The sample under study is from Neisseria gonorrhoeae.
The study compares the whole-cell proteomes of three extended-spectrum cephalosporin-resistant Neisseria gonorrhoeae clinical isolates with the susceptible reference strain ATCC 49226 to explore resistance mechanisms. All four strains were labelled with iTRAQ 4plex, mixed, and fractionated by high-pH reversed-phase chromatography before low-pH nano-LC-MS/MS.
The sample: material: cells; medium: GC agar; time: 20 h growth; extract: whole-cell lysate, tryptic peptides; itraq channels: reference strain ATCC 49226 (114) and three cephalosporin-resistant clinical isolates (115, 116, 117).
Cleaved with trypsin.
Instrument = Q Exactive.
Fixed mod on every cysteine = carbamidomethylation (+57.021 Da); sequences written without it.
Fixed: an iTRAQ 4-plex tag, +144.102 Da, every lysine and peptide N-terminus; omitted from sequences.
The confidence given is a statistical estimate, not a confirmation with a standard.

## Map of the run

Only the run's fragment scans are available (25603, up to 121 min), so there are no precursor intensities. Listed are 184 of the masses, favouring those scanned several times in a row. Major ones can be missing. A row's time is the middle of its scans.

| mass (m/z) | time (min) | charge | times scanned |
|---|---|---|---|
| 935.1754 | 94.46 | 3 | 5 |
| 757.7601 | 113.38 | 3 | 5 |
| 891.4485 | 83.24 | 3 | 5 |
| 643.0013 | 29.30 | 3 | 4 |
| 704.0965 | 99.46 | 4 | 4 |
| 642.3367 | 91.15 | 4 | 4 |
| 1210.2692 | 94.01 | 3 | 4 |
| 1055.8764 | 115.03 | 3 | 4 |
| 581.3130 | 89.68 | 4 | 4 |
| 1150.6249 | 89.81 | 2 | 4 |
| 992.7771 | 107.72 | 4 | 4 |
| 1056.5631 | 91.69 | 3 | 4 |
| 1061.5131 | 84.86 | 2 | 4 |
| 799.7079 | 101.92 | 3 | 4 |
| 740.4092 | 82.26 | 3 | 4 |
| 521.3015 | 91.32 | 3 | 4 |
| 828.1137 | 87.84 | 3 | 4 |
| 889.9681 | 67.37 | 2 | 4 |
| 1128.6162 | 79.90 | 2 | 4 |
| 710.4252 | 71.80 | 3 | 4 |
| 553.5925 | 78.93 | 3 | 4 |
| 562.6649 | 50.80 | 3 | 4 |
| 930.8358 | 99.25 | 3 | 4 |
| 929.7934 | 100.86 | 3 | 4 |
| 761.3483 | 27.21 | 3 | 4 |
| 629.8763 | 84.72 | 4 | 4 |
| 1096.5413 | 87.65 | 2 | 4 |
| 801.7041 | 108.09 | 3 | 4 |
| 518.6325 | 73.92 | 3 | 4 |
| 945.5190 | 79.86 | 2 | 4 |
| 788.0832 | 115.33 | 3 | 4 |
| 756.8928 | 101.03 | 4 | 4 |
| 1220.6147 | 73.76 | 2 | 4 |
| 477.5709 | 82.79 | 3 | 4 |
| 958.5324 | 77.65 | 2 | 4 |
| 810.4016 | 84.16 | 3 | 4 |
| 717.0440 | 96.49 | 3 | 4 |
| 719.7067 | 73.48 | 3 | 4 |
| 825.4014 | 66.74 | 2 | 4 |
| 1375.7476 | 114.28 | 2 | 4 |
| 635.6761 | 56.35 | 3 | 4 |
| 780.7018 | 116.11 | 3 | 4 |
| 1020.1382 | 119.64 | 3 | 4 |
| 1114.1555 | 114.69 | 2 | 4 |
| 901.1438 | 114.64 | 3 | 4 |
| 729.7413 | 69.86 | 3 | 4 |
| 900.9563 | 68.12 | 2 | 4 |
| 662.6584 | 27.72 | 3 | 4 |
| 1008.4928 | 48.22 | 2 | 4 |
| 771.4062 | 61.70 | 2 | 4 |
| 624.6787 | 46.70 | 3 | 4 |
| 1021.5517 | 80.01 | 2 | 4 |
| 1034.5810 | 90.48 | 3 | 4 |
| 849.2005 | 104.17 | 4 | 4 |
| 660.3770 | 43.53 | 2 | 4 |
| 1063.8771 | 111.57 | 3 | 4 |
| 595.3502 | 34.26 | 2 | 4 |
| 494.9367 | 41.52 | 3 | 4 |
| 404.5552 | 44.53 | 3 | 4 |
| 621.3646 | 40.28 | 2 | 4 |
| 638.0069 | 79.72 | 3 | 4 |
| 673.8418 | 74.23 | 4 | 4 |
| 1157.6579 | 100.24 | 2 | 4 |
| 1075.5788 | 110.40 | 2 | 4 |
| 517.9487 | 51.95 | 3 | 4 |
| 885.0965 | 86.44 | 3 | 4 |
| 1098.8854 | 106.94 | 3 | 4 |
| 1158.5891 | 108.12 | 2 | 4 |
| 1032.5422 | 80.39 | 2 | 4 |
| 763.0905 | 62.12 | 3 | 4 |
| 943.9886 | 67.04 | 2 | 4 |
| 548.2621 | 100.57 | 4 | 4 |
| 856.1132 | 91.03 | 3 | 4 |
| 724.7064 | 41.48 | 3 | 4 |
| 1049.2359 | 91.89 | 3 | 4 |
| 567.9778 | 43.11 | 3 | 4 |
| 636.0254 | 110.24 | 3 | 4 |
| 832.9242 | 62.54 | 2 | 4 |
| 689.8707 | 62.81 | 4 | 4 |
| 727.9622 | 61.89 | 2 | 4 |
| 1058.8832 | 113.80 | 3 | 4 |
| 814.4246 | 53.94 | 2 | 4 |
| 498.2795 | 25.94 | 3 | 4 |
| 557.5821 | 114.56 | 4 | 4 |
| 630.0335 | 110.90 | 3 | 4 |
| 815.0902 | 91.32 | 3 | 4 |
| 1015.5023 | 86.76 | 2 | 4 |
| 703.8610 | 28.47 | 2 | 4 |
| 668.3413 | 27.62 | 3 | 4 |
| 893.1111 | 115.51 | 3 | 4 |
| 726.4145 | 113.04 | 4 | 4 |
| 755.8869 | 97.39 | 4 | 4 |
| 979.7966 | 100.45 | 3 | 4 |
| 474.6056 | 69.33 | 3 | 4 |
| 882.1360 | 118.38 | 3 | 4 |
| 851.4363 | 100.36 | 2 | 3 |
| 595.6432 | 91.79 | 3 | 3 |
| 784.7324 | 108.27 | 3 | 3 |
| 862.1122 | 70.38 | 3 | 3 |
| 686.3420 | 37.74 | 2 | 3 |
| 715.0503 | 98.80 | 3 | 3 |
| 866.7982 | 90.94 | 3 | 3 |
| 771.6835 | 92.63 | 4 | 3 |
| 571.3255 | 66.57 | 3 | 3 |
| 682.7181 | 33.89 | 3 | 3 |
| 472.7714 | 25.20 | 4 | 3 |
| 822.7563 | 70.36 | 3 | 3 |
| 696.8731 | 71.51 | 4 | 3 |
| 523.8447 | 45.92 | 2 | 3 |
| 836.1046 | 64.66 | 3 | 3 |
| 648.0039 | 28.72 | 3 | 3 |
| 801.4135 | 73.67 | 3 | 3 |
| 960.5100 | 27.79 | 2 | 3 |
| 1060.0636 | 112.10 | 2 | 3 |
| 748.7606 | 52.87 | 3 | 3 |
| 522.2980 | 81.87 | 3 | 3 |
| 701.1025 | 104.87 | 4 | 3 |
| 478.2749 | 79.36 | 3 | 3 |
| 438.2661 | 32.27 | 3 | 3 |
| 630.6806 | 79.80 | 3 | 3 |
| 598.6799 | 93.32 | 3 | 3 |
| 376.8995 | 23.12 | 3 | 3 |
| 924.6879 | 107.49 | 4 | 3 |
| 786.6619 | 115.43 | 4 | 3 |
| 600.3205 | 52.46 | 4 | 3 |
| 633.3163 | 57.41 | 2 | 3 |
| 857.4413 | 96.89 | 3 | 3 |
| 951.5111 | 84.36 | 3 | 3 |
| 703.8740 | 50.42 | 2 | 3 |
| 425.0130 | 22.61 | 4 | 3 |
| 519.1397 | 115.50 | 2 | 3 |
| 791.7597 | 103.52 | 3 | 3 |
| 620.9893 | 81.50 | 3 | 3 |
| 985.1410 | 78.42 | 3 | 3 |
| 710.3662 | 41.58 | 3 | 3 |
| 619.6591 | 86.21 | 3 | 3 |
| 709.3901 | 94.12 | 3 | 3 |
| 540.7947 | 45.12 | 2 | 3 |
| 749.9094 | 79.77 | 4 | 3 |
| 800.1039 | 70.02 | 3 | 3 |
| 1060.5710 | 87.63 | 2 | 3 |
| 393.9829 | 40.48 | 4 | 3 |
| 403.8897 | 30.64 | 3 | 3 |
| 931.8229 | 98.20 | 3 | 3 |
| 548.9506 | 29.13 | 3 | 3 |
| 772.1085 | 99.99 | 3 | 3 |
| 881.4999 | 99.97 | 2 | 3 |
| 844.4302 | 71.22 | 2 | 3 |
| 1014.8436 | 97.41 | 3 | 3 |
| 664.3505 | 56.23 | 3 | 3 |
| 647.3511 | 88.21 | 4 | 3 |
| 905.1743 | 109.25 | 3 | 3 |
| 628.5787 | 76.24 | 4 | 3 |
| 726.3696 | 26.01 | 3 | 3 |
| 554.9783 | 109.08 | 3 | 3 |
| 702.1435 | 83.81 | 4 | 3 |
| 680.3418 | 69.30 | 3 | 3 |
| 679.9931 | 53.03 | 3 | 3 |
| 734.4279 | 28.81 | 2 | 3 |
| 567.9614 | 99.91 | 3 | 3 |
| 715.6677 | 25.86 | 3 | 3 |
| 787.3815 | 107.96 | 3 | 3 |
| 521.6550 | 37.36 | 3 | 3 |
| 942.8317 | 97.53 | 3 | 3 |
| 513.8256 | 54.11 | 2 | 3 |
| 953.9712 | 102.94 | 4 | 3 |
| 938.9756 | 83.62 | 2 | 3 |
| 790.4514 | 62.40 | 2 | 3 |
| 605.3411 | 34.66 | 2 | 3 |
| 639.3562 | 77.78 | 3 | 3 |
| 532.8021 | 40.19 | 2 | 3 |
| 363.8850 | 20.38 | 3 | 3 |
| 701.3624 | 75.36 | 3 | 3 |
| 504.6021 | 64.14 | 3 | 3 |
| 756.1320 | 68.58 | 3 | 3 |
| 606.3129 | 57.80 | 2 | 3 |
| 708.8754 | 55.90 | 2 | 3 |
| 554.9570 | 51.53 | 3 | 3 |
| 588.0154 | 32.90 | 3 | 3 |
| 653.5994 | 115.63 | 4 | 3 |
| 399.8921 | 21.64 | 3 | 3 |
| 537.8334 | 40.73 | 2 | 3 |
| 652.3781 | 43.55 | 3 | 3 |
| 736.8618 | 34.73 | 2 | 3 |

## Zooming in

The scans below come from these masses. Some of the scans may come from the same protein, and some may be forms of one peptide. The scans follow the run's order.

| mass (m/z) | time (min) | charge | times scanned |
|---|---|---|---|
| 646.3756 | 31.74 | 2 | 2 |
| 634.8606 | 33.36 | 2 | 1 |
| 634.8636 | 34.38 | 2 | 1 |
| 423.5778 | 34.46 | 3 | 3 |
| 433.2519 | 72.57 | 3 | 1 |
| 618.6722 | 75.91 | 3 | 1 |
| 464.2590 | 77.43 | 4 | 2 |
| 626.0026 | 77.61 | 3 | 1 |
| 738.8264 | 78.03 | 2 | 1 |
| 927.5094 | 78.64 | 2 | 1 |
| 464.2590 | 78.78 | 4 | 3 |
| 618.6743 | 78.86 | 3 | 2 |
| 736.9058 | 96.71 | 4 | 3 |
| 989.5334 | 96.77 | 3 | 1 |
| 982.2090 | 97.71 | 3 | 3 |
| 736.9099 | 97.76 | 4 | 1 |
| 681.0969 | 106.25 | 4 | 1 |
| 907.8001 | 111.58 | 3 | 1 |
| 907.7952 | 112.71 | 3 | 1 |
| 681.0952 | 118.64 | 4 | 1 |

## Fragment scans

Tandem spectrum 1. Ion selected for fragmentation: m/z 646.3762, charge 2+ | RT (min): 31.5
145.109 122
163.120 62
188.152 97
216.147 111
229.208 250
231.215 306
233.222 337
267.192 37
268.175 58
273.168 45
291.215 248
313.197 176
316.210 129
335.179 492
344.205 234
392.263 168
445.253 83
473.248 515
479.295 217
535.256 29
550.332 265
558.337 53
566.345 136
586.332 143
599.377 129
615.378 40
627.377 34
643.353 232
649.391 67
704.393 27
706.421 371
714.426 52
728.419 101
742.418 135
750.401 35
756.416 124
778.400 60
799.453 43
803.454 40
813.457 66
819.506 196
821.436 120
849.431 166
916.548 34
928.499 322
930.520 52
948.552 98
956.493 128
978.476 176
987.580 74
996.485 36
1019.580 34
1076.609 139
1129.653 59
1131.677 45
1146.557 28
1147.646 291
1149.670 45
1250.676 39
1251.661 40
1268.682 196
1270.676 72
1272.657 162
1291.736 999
Labelled peaks:
145.109,cleaved tag
188.152,a1
216.147,b1
273.168,b2
291.215,y1
316.210,a3
344.205,b3
392.263,y2
445.253,a4
473.248,b4
479.295,y3
550.332,y4
558.337,a5
586.332,b5
643.353,b6
706.421,y6
714.426,a7
742.418,b7
813.457,b8
819.506,y7
948.552,y8
1019.580,y9
1076.609,y10
Possible identities:
#1 AGAEIGVASTK [99%]

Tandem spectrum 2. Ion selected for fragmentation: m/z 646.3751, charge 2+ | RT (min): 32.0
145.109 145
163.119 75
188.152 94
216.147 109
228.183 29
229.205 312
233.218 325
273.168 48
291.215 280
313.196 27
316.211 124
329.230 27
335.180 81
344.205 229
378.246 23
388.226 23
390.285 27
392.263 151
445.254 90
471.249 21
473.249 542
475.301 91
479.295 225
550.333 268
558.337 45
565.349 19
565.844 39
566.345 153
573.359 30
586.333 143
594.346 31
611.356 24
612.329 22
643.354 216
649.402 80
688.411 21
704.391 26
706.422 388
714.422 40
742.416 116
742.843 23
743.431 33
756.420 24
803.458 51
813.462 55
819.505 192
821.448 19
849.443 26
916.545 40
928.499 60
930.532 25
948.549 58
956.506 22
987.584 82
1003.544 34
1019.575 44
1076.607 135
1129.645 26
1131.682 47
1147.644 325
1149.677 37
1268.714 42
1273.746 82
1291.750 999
Same precursor as scan 1. The peaks in common include that scan's y1, y2, y3, y4, y6, y7, y8 and y10.
Labelled peaks:
145.109,cleaved tag
188.152,a1
216.147,b1
273.168,b2
291.215,y1
316.211,a3
344.205,b3
392.263,y2
445.254,a4
473.249,b4
479.295,y3
550.333,y4
558.337,a5
586.333,b5
643.354,b6
649.402,y5
688.411,y6-H2O
706.422,y6
742.416,b7
813.462,b8
819.505,y7
930.532,y8-H2O
948.549,y8
1076.607,y10
1291.750,prec
Possible identities:
#1 AGAEIGVASTK [99%]

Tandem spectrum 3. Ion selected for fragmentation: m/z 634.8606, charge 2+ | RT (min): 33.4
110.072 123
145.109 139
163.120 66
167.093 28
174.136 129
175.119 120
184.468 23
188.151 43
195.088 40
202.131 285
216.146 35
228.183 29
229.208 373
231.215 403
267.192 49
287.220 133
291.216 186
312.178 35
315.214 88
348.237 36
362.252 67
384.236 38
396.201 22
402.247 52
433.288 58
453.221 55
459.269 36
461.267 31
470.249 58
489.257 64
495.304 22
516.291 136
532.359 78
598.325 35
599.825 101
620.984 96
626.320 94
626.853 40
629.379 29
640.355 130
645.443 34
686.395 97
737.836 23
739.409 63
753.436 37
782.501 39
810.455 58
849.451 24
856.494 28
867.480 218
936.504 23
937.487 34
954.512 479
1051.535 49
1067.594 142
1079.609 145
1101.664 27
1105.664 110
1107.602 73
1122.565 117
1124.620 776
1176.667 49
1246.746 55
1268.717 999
Labelled peaks:
110.072,H immonium
145.109,cleaved tag
174.136,a1
175.119,y1
202.131,b1
287.220,a2
315.214,b2
384.236,b3-H2O
396.201,y3-NH3
402.247,b3
453.221,y4-NH3
459.269,b4
470.249,y4
516.291,b5
629.379,b6
640.355,y6
686.395,b7
753.436,y7
810.455,y8
856.494,b9
867.480,y9
936.504,y10-H2O
937.487,y10-NH3
954.512,y10
1067.594,y11
1268.717,prec
Possible identities:
#1 GISGGIGIGHTR [99%]

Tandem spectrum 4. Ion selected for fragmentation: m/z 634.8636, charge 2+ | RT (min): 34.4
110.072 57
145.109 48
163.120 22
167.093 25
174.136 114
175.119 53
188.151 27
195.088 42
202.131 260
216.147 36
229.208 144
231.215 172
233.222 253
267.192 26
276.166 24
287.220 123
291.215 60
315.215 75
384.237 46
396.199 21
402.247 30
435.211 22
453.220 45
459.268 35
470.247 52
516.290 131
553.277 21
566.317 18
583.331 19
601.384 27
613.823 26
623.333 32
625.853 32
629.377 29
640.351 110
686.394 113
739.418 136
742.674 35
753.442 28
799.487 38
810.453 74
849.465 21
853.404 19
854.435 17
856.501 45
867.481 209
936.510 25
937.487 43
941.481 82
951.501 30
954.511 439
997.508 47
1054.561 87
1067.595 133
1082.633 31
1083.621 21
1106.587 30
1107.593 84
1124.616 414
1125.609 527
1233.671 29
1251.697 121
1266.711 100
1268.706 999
Same precursor as scan 3. Recurring here: scan 3's y1, y4, y6, y7, y8, y9, y10 and y11.
Labelled peaks:
110.072,H immonium
145.109,cleaved tag
174.136,a1
175.119,y1
202.131,b1
276.166,y2
287.220,a2
315.215,b2
384.237,b3-H2O
396.199,y3-NH3
402.247,b3
453.220,y4-NH3
459.268,b4
470.247,y4
516.290,b5
583.331,y5
625.853,prec-H2O++
629.377,b6
640.351,y6
686.394,b7
753.442,y7
799.487,b8
810.453,y8
849.465,y9-H2O
856.501,b9
867.481,y9
936.510,y10-H2O
937.487,y10-NH3
954.511,y10
1067.595,y11
Possible identities:
#1 GISGGIGIGHTR [99%]

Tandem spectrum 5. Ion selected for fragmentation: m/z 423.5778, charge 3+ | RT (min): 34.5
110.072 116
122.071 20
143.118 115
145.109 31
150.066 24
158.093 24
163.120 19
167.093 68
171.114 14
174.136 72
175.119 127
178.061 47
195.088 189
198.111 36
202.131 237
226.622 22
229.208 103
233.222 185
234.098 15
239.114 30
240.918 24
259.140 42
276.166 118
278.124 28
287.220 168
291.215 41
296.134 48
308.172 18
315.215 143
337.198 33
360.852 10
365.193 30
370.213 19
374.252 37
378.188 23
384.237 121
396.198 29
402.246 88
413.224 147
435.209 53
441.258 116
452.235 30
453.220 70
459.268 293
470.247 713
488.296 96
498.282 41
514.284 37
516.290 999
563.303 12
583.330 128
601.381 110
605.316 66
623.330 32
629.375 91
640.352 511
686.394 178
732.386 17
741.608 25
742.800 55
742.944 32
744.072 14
Same neutral mass as scan 4, in a different charge state and at about the same time. Shared peaks include that scan's b5, b6, b7, y1, y2, y4, y5 and y6.
Labelled peaks:
110.072,H immonium
143.118,internal-GI-CO
145.109,cleaved tag
158.093,y1-NH3
167.093,internal-GH-CO
171.114,internal-GI
174.136,a1
175.119,y1
195.088,internal-GH
198.111,y3-H2O++
202.131,b1
226.622,y4-H2O++
239.114,internal-HT
259.140,y2-NH3
276.166,y2
278.124,internal-GHT-H2O
287.220,a2
296.134,internal-GHT
308.172,internal-IGH
315.215,b2
365.193,internal-GIGH
374.252,a3
384.237,b3-H2O
396.198,y3-NH3
402.246,b3
413.224,y3
441.258,b4-H2O
452.235,y4-H2O
453.220,y4-NH3
459.268,b4
470.247,y4
488.296,a5
498.282,b5-H2O
516.290,b5
583.330,y5
601.381,a6
623.330,y6-NH3
629.375,b6
640.352,y6
686.394,b7
Possible identities:
#1 GISGGIGIGHTR [99%]

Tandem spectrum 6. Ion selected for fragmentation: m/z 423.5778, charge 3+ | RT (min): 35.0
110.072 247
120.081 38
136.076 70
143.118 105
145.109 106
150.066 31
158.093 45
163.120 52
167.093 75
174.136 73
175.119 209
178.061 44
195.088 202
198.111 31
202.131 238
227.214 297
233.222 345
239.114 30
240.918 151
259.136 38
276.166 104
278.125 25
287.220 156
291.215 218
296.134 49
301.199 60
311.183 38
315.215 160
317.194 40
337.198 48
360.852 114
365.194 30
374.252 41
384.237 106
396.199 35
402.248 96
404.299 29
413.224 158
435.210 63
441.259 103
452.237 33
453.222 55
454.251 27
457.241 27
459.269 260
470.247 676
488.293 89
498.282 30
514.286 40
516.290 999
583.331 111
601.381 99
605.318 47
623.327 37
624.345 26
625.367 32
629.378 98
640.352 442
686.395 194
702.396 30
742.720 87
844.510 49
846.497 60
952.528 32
Same precursor as scan 5. Shared peaks include that scan's b6, b7, y1, y2, y3, y4, y5 and y6.
Labelled peaks:
110.072,H immonium
145.109,cleaved tag
158.093,y1-NH3
167.093,internal-GH-CO
174.136,a1
175.119,y1
195.088,internal-GH
198.111,y3-H2O++
202.131,b1
239.114,internal-HT
276.166,y2
278.125,internal-GHT-H2O
287.220,a2
296.134,internal-GHT
315.215,b2
365.194,internal-GIGH
374.252,a3
384.237,b3-H2O
396.199,y3-NH3
402.248,b3
413.224,y3
441.259,b4-H2O
452.237,y4-H2O
453.222,y4-NH3
459.269,b4
470.247,y4
488.293,a5
498.282,b5-H2O
516.290,b5
583.331,y5
601.381,a6
623.327,y6-NH3
629.378,b6
640.352,y6
686.395,b7
Possible identities:
#1 GISGGIGIGHTR [99%]

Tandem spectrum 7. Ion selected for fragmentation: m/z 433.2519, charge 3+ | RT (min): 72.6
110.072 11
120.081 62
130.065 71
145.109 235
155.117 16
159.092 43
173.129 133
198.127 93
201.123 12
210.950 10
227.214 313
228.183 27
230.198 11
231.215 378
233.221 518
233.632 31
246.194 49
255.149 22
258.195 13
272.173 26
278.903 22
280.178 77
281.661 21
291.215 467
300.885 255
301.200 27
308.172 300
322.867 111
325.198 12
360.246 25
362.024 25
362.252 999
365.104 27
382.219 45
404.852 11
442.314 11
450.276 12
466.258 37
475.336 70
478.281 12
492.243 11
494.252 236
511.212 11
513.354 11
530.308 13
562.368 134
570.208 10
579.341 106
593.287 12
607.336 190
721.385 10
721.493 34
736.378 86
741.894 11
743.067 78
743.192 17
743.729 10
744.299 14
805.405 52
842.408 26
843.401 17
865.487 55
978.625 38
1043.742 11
Labelled peaks:
145.109,cleaved tag
159.092,W immonium
173.129,internal-SI-CO
201.123,internal-SI
280.178,a1
291.215,y1
308.172,b1
362.252,y2
466.258,a2
475.336,y3
494.252,b2
562.368,y4
579.341,a3
607.336,b3
736.378,b4
805.405,b5-H2O
Possible identities:
#1 YWLESIAK [99%]

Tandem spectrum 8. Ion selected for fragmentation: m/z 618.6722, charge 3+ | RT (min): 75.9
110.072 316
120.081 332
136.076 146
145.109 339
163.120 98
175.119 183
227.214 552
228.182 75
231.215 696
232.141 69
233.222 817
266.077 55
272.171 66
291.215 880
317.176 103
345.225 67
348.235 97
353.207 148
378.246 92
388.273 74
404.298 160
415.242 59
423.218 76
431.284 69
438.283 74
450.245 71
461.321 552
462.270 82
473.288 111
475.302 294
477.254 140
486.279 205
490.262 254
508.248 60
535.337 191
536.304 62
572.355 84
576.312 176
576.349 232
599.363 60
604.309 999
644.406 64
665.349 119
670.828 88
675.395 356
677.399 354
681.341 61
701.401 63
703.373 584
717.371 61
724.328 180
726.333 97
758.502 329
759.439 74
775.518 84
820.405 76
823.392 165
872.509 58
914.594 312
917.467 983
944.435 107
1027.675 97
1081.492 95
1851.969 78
Labelled peaks:
110.072,H immonium
120.081,F immonium
145.109,cleaved tag
291.215,y1
353.207,b2
404.298,y2
450.245,internal-HNVV
461.321,y3
462.270,a3
490.262,b3
576.312,a4
576.349,y4
604.309,b4
677.399,y5
703.373,b5
917.467,b7
Possible identities:
#1 AHHNVVDFLTDGLK [99%]

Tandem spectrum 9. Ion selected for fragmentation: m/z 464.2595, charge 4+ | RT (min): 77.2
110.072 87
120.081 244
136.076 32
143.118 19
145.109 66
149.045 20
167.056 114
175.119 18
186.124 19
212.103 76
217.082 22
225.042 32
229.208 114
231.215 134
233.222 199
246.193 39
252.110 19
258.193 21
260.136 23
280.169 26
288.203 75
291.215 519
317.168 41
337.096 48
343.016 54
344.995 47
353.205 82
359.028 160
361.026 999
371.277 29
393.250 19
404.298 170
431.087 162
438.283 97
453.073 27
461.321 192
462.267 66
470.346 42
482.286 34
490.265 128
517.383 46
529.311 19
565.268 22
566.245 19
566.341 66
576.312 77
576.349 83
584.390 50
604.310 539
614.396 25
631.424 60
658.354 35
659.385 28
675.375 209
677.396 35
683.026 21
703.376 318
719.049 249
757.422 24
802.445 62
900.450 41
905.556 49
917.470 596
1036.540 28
The same neutral mass as scan 8, at another charge. The peaks in common include that scan's b4, b5, b7, y1, y2, y3, y4 and y5.
Labelled peaks:
110.072,H immonium
120.081,F immonium
145.109,cleaved tag
217.082,internal-TD
252.110,internal-HN
291.215,y1
353.205,b2
404.298,y2
461.321,y3
462.267,a3
490.265,b3
576.312,a4
576.349,y4
604.310,b4
659.385,y5-H2O
677.396,y5
703.376,b5
802.445,b6
900.450,b7-NH3
917.470,b7
Possible identities:
#1 AHHNVVDFLTDGLK [99%]

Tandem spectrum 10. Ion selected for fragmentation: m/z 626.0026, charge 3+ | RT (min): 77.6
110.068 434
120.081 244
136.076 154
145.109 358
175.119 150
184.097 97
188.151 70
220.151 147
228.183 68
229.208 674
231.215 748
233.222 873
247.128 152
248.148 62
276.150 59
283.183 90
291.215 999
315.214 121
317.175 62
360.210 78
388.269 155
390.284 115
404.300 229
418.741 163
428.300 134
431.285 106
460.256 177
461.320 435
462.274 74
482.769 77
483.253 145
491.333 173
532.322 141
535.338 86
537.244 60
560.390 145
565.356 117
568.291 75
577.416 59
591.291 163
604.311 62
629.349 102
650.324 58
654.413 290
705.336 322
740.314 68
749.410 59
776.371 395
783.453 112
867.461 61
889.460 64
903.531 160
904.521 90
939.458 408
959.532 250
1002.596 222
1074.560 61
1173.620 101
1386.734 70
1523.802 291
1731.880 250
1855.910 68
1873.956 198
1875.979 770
Compared with scan 9, the neutral mass is about 21.98 Da heavier. Shared peaks include that scan's b4, y1, y2 and y3. Moved by the same mass: that scan's b7 to 939.458.
Labelled peaks:
110.068,H immonium
120.081,F immonium
145.109,cleaved tag
188.151,a1
291.215,y1
404.300,y2
461.320,y3
462.274,a3
591.291,b9-H2O++
604.311,b4
939.458,b7
1074.560,y8
1173.620,y9
1386.734,y11
1523.802,y12
Possible identities:
#1 AHHNVVDFLTDGLK with a sodium ion in place of a proton (+21.982 Da); the site is not settled [90%]

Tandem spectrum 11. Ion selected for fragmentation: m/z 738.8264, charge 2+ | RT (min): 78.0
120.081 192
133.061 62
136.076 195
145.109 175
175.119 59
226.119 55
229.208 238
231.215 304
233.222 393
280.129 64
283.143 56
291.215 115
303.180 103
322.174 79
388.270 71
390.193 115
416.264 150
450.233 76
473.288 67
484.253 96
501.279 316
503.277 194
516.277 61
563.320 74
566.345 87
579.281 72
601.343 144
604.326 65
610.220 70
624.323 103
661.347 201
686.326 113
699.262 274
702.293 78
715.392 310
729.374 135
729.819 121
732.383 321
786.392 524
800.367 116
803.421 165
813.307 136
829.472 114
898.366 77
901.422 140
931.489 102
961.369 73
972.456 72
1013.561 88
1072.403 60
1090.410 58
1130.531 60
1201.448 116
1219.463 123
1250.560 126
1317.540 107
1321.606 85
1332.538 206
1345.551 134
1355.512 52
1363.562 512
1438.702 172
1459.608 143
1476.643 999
Labelled peaks: none
Possible identities: no confident match

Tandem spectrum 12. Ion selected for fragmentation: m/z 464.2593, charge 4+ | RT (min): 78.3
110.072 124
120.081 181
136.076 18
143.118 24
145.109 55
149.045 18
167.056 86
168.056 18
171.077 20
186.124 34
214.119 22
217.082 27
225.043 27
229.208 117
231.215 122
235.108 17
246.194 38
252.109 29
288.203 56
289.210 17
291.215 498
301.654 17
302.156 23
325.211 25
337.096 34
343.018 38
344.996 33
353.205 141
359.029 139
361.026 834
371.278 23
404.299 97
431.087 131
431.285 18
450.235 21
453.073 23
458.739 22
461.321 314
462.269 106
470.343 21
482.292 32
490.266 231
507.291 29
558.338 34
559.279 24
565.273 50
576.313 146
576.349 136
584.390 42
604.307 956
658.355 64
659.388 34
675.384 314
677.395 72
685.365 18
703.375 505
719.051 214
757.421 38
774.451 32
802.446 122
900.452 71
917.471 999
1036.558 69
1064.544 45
The same precursor as scan 9. Shared peaks include that scan's b5, b6, b7, y1, y2, y3, y4 and y5.
Labelled peaks:
110.072,H immonium
120.081,F immonium
145.109,cleaved tag
186.124,internal-NV-CO
214.119,internal-NV
217.082,internal-TD
252.109,internal-HN
291.215,y1
325.211,a2
353.205,b2
404.299,y2
450.235,b7-H2O++
461.321,y3
462.269,a3
490.266,b3
558.338,y4-H2O
576.313,a4
576.349,y4
604.307,b4
659.388,y5-H2O
675.384,a5
677.395,y5
685.365,b5-H2O
703.375,b5
774.451,a6
802.446,b6
900.452,b7-NH3
917.471,b7
1064.544,b8
Possible identities:
#1 AHHNVVDFLTDGLK [99%]

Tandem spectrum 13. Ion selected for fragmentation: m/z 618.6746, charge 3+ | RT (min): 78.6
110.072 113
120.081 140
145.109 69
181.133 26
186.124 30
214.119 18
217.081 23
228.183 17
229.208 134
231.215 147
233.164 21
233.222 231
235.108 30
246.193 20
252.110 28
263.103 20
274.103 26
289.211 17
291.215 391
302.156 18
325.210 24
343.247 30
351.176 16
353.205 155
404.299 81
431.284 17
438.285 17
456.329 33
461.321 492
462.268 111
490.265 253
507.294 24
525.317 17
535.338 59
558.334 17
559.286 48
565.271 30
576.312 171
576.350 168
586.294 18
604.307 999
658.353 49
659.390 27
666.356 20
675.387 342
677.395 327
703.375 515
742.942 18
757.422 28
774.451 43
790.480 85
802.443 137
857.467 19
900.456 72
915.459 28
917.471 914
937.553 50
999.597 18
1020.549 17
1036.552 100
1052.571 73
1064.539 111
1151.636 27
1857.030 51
The same neutral mass as scan 12, at another charge and at about the same time. The peaks in common include that scan's b6, b7, b8, y1, y2, y3, y4 and y5.
Labelled peaks:
110.072,H immonium
120.081,F immonium
145.109,cleaved tag
186.124,internal-NV-CO
214.119,internal-NV
217.081,internal-TD
235.108,internal-DF-CO
252.110,internal-HN
263.103,internal-DF
274.103,internal-TDG
291.215,y1
325.210,a2
351.176,internal-HNV
353.205,b2
404.299,y2
461.321,y3
462.268,a3
490.265,b3
558.334,y4-H2O
576.312,a4
576.350,y4
586.294,b4-H2O
604.307,b4
659.390,y5-H2O
677.395,y5
703.375,b5
774.451,a6
790.480,y6
802.443,b6
917.471,b7
937.553,y7
1052.571,y8
1064.539,b8
1151.636,y9
Possible identities:
#1 AHHNVVDFLTDGLK [99%]

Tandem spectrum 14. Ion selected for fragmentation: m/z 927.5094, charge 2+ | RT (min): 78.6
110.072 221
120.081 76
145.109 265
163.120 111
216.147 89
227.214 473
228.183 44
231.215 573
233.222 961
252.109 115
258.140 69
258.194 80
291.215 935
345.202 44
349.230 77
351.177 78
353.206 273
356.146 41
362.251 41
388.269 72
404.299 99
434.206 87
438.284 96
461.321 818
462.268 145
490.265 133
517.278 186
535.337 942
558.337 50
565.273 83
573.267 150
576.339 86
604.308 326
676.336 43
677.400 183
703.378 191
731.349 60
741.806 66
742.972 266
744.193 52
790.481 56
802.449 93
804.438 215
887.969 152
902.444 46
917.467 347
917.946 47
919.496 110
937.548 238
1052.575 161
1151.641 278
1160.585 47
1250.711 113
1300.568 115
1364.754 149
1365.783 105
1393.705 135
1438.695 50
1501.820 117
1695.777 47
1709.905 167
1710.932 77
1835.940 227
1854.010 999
Same neutral mass as scan 13, in a different charge state and at about the same time. Recurring here: that scan's y1, y2, y3, y5, y6, y7, y8 and y9.
Labelled peaks:
110.072,H immonium
120.081,F immonium
145.109,cleaved tag
216.147,b1
252.109,internal-HN
291.215,y1
351.177,internal-HNV
353.206,b2
404.299,y2
461.321,y3
462.268,a3
490.265,b3
558.337,y4-H2O
604.308,b4
677.400,y5
703.378,b5
790.481,y6
802.449,b6
917.467,b7
937.548,y7
1052.575,y8
1151.641,y9
1250.711,y10
1364.754,y11
1393.705,b11
1501.820,y12
1854.010,prec
Possible identities:
#1 AHHNVVDFLTDGLK [99%]

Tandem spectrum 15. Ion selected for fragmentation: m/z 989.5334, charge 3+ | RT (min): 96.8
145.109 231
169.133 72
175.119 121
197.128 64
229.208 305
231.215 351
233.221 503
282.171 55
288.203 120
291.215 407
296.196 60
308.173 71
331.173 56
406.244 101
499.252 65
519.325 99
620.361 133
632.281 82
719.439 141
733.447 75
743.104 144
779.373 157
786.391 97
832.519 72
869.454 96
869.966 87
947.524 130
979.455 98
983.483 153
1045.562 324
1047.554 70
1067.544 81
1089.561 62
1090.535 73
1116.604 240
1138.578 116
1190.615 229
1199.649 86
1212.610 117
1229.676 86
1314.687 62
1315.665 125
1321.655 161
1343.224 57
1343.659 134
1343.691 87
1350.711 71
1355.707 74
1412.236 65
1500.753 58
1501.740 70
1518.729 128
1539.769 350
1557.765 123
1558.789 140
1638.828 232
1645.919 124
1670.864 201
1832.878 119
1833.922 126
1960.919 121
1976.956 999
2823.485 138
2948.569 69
Labelled peaks:
145.109,cleaved tag
282.171,b1
291.215,y1
296.196,internal-PVV
406.244,y2
519.325,y3
620.361,b5
719.439,y5
733.447,b6
832.519,b7
869.454,b15++
1045.562,y8
1116.604,y9
1212.610,b10
1229.676,y10
1314.687,y23++
1343.224,y24++
1343.659,b11
1539.769,b13
1638.828,b14
Possible identities:
#1 HGPLALVDENMPVVVIAPNDSLLDK with a sodium ion in place of a proton (+21.982 Da); the site is not settled [90%]

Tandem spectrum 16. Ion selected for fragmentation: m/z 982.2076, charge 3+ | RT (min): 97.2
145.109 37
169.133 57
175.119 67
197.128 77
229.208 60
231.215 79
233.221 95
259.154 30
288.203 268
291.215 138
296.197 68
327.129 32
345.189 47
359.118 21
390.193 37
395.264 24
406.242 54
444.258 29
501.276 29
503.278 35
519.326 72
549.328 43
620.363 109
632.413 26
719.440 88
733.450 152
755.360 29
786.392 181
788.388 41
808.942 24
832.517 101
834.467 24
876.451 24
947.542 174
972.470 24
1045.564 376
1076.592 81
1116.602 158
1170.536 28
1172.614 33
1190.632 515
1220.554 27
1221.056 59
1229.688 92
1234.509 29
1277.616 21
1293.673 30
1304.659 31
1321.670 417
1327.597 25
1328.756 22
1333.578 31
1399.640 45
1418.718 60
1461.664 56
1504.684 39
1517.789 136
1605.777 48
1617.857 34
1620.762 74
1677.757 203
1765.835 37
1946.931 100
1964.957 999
Compared with scan 15, the neutral mass is about 21.98 Da lighter. The peaks in common include scan 15's b7, y1, y2, y3, y5, y8, y9 and y10. Moved by the same mass: scan 15's b10 to 1190.632, b11 to 1321.670, b13 to 1517.789.
Labelled peaks:
145.109,cleaved tag
169.133,internal-PV-CO
197.128,internal-PV
291.215,y1
296.197,internal-PVV
327.129,internal-PND
359.118,internal-DEN
395.264,internal-PLAL
406.242,y2
519.326,y3
549.328,b4
620.363,b5
632.413,y4
719.440,y5
733.450,b6
808.942,b14++
832.517,b7
834.467,y6
947.542,b8
1045.564,y8
1076.592,b9
1116.602,y9
1172.614,b10-H2O
1190.632,b10
1229.688,y10
1293.673,a11
1321.670,b11
1328.756,y11
1418.718,b12
1517.789,b13
Possible identities:
#1 HGPLALVDENMPVVVIAPNDSLLDK [99%]

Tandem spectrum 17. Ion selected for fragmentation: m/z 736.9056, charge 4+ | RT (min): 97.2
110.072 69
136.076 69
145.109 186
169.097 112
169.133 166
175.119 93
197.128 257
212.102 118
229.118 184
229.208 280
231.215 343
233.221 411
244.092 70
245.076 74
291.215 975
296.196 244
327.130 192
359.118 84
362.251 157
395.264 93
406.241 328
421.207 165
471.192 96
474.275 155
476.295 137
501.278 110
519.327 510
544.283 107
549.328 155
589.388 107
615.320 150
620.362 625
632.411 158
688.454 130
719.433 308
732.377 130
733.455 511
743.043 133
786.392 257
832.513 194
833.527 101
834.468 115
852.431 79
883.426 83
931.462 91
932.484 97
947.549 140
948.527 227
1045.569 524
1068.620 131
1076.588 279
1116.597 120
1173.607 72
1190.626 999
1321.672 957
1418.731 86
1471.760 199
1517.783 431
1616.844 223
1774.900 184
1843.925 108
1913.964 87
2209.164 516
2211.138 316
Same neutral mass as scan 16, at another charge and at about the same time. Recurring here: that scan's y1, y2, y3, y4, y5, y6, y8 and y9.
Labelled peaks:
110.072,H immonium
145.109,cleaved tag
169.097,internal-AP
169.133,internal-PV-CO
197.128,internal-PV
212.102,internal-PN
229.118,internal-LD
244.092,internal-EN
245.076,internal-DE
291.215,y1
296.196,internal-PVV
327.130,internal-PND
359.118,internal-DEN
395.264,internal-PLAL
406.241,y2
474.275,b8++
519.327,y3
549.328,b4
620.362,b5
632.411,y4
719.433,y5
733.455,b6
832.513,b7
834.468,y6
947.549,b8
948.527,y7
1045.569,y8
1076.588,b9
1116.597,y9
1173.607,b10-NH3
1190.626,b10
1321.672,b11
1418.731,b12
1517.783,b13
1616.844,b14
2209.164,b20-NH3
Possible identities:
#1 HGPLALVDENMPVVVIAPNDSLLDK [99%]

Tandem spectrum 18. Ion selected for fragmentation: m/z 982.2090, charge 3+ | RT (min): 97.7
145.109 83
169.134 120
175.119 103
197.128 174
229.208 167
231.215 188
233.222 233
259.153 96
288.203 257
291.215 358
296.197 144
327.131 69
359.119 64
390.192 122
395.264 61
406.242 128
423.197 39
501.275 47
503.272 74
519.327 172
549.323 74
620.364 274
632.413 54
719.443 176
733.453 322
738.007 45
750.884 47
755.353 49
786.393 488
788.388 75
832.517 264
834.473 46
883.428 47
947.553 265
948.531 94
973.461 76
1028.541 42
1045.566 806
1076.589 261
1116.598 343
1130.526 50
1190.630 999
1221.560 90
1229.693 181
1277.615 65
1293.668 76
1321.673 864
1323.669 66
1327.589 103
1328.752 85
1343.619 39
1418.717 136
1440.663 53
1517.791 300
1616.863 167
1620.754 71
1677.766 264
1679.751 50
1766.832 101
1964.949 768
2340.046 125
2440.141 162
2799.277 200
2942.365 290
The same precursor as scan 16. Shared peaks include scan 16's y3, y4, y5, y6, y8, y9, y10 and y11.
Labelled peaks:
145.109,cleaved tag
169.134,internal-PV-CO
197.128,internal-PV
291.215,y1
296.197,internal-PVV
327.131,internal-PND
359.119,internal-DEN
395.264,internal-PLAL
406.242,y2
519.327,y3
549.323,b4
620.364,b5
632.413,y4
719.443,y5
733.453,b6
750.884,b13-NH3++
832.517,b7
834.473,y6
947.553,b8
1028.541,y8-NH3
1045.566,y8
1076.589,b9
1116.598,y9
1190.630,b10
1229.693,y10
1293.668,a11
1321.673,b11
1328.752,y11
1418.717,b12
1517.791,b13
1616.863,b14
Possible identities:
#1 HGPLALVDENMPVVVIAPNDSLLDK [99%]

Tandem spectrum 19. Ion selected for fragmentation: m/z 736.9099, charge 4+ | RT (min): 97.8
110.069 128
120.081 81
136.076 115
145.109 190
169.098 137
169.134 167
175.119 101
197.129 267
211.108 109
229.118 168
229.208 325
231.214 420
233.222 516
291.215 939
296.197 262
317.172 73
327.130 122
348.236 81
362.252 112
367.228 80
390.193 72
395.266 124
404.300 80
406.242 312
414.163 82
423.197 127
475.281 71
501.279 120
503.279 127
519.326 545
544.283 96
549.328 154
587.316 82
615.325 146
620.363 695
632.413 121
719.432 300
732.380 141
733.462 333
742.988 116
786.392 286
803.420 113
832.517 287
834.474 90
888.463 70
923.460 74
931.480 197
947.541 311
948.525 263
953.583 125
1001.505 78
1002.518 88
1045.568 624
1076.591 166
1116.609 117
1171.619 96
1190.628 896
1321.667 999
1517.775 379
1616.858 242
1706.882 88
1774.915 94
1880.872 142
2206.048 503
The same neutral mass as scan 18, at another charge and at about the same time. Recurring here: scan 18's y1, y2, y3, y4, y5, y6, y8 and y9.
Labelled peaks:
110.069,H immonium
145.109,cleaved tag
169.098,internal-AP
169.134,internal-PV-CO
197.129,internal-PV
229.118,internal-LD
291.215,y1
296.197,internal-PVV
327.130,internal-PND
367.228,b6++
395.266,internal-PLAL
406.242,y2
414.163,internal-PNDS
519.326,y3
549.328,b4
620.363,b5
632.413,y4
719.432,y5
832.517,b7
834.474,y6
931.480,y7-NH3
947.541,b8
948.525,y7
1045.568,y8
1076.591,b9
1116.609,y9
1190.628,b10
1321.667,b11
1517.775,b13
1616.858,b14
Possible identities:
#1 HGPLALVDENMPVVVIAPNDSLLDK [99%]

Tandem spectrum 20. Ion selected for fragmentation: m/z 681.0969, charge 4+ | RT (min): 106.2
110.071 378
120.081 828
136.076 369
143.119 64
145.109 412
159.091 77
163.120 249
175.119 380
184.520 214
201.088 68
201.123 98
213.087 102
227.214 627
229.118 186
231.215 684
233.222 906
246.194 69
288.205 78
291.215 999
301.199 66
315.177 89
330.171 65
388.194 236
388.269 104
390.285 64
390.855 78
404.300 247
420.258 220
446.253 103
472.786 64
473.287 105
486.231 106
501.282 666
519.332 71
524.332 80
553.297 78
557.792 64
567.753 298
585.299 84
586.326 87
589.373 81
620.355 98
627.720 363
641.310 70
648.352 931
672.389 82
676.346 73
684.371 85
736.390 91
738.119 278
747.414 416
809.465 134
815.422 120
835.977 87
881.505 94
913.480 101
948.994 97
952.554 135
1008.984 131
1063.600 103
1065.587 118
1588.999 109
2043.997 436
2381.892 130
Labelled peaks:
110.071,H immonium
120.081,F immonium
145.109,cleaved tag
175.119,y1
288.205,y2
388.194,b3
473.287,a4
501.282,b4
524.332,y4
620.355,a5
648.352,b5
747.414,b6
809.465,y7
1065.587,y10
Possible identities:
#1 GGELFVFADLDSNFNAAEGVHVIR [90%]

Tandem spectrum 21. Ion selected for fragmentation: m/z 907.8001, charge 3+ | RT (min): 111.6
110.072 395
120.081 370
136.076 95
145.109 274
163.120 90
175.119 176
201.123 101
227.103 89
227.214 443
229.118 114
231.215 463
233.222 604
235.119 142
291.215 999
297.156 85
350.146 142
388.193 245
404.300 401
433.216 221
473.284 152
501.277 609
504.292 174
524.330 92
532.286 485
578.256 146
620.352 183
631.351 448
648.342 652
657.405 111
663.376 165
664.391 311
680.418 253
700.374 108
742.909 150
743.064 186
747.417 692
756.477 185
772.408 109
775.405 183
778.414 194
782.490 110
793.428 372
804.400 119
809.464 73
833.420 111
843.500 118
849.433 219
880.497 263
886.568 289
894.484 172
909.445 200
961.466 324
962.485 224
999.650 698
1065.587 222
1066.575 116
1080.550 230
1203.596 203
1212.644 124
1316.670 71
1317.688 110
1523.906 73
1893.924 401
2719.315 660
The same neutral mass as scan 20, at another charge, but 5 min later. Recurring here: scan 20's b3, b4, b5, b6, y1, y4, y7 and y10.
Labelled peaks:
110.072,H immonium
120.081,F immonium
145.109,cleaved tag
175.119,y1
388.193,b3
473.284,a4
501.277,b4
524.330,y4
620.352,a5
648.342,b5
680.418,y6
747.417,b6
809.464,y7
880.497,y8
894.484,b7
1065.587,y10
1080.550,b9
1212.644,y11
Possible identities:
#1 GGELFVFADLDSNFNAAEGVHVIR [99%]

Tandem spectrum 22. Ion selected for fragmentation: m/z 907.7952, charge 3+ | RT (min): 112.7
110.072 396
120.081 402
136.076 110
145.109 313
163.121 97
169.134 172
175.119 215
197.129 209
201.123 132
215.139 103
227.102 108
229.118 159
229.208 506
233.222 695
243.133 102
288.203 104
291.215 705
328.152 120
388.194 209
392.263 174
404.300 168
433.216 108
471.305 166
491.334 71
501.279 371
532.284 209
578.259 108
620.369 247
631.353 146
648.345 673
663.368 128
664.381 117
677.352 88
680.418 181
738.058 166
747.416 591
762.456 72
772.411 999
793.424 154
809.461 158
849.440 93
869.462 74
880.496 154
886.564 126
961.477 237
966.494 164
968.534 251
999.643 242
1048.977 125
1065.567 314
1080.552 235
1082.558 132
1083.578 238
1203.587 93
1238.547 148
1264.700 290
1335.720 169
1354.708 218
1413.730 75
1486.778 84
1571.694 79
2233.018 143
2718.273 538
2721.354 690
The same neutral mass as scan 20, in a different charge state, but 6 min later. Shared peaks include scan 20's b3, b4, b5, b6, y1, y2, y7 and y10.
Labelled peaks:
110.072,H immonium
120.081,F immonium
145.109,cleaved tag
175.119,y1
288.203,y2
388.194,b3
501.279,b4
648.345,b5
680.418,y6
747.416,b6
809.461,y7
880.496,y8
1065.567,y10
1080.552,b9
1413.730,y13
Possible identities:
#1 GGELFVFADLDSNFNAAEGVHVIR [99%]

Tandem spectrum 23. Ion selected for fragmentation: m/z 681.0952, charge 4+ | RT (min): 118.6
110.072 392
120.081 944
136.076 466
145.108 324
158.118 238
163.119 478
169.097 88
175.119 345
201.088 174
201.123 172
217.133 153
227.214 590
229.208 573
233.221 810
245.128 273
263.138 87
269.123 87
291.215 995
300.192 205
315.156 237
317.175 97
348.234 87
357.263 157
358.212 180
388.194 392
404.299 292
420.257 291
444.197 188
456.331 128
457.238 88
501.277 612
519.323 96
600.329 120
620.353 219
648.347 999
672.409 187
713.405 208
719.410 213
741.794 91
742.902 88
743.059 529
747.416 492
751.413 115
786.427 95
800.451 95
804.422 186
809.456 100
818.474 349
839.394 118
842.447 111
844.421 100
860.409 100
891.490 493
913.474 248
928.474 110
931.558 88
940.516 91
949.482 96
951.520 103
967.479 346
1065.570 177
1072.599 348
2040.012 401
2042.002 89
Same precursor as scan 20, but 12 min later. Recurring here: scan 20's b3, b4, b5, b6, y1, y7 and y10.
Labelled peaks:
110.072,H immonium
120.081,F immonium
145.108,cleaved tag
175.119,y1
388.194,b3
501.277,b4
620.353,a5
648.347,b5
747.416,b6
809.456,y7
1065.570,y10
Possible identities:
#1 GGELFVFADLDSNFNAAEGVHVIR [90%]

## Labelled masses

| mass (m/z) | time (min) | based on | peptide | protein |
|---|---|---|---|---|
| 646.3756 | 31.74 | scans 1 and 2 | AGAEIGVASTK | glmS |
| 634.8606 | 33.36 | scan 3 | GISGGIGIGHTR | glmS |
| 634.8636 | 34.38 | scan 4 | GISGGIGIGHTR | glmS |
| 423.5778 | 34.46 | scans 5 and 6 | GISGGIGIGHTR | glmS |
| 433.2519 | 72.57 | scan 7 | YWLESIAK | glmS |
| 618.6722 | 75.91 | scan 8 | AHHNVVDFLTDGLK | glmS |
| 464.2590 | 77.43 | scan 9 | AHHNVVDFLTDGLK | glmS |
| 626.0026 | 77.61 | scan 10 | AHHNVVDFLTDGLK plus a sodium ion in place of a proton (+21.982 Da), site not determined | glmS |
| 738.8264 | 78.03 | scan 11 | no label | - |
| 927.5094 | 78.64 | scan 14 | AHHNVVDFLTDGLK | glmS |
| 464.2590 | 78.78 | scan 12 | AHHNVVDFLTDGLK | glmS |
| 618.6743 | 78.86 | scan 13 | AHHNVVDFLTDGLK | glmS |
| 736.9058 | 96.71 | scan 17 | HGPLALVDENMPVVVIAPNDSLLDK | glmS |
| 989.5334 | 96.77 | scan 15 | HGPLALVDENMPVVVIAPNDSLLDK and a sodium ion in place of a proton (+21.982 Da), position not fixed by the fragments | glmS |
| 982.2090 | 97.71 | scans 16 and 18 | HGPLALVDENMPVVVIAPNDSLLDK | glmS |
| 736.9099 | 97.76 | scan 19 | HGPLALVDENMPVVVIAPNDSLLDK | glmS |
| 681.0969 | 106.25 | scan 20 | GGELFVFADLDSNFNAAEGVHVIR | a variant or close relative of glmS |
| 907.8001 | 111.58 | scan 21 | GGELFVFADLDSNFNAAEGVHVIR | a variant or close relative of glmS |
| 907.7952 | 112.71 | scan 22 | GGELFVFADLDSNFNAAEGVHVIR | a variant or close relative of glmS |
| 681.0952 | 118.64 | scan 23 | GGELFVFADLDSNFNAAEGVHVIR | a variant or close relative of glmS |

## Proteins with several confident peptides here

- Scans 1, 2, 3, 4, 5, 6, 7, 8, 9, 10, 12, 13, 14, 15, 16, 17, 18, 19, 20, 21, 22 and 23: 6 peptides of Glutamine--fructose-6-phosphate aminotransferase [isomerizing] (glmS, Q5F584) or of its close relatives.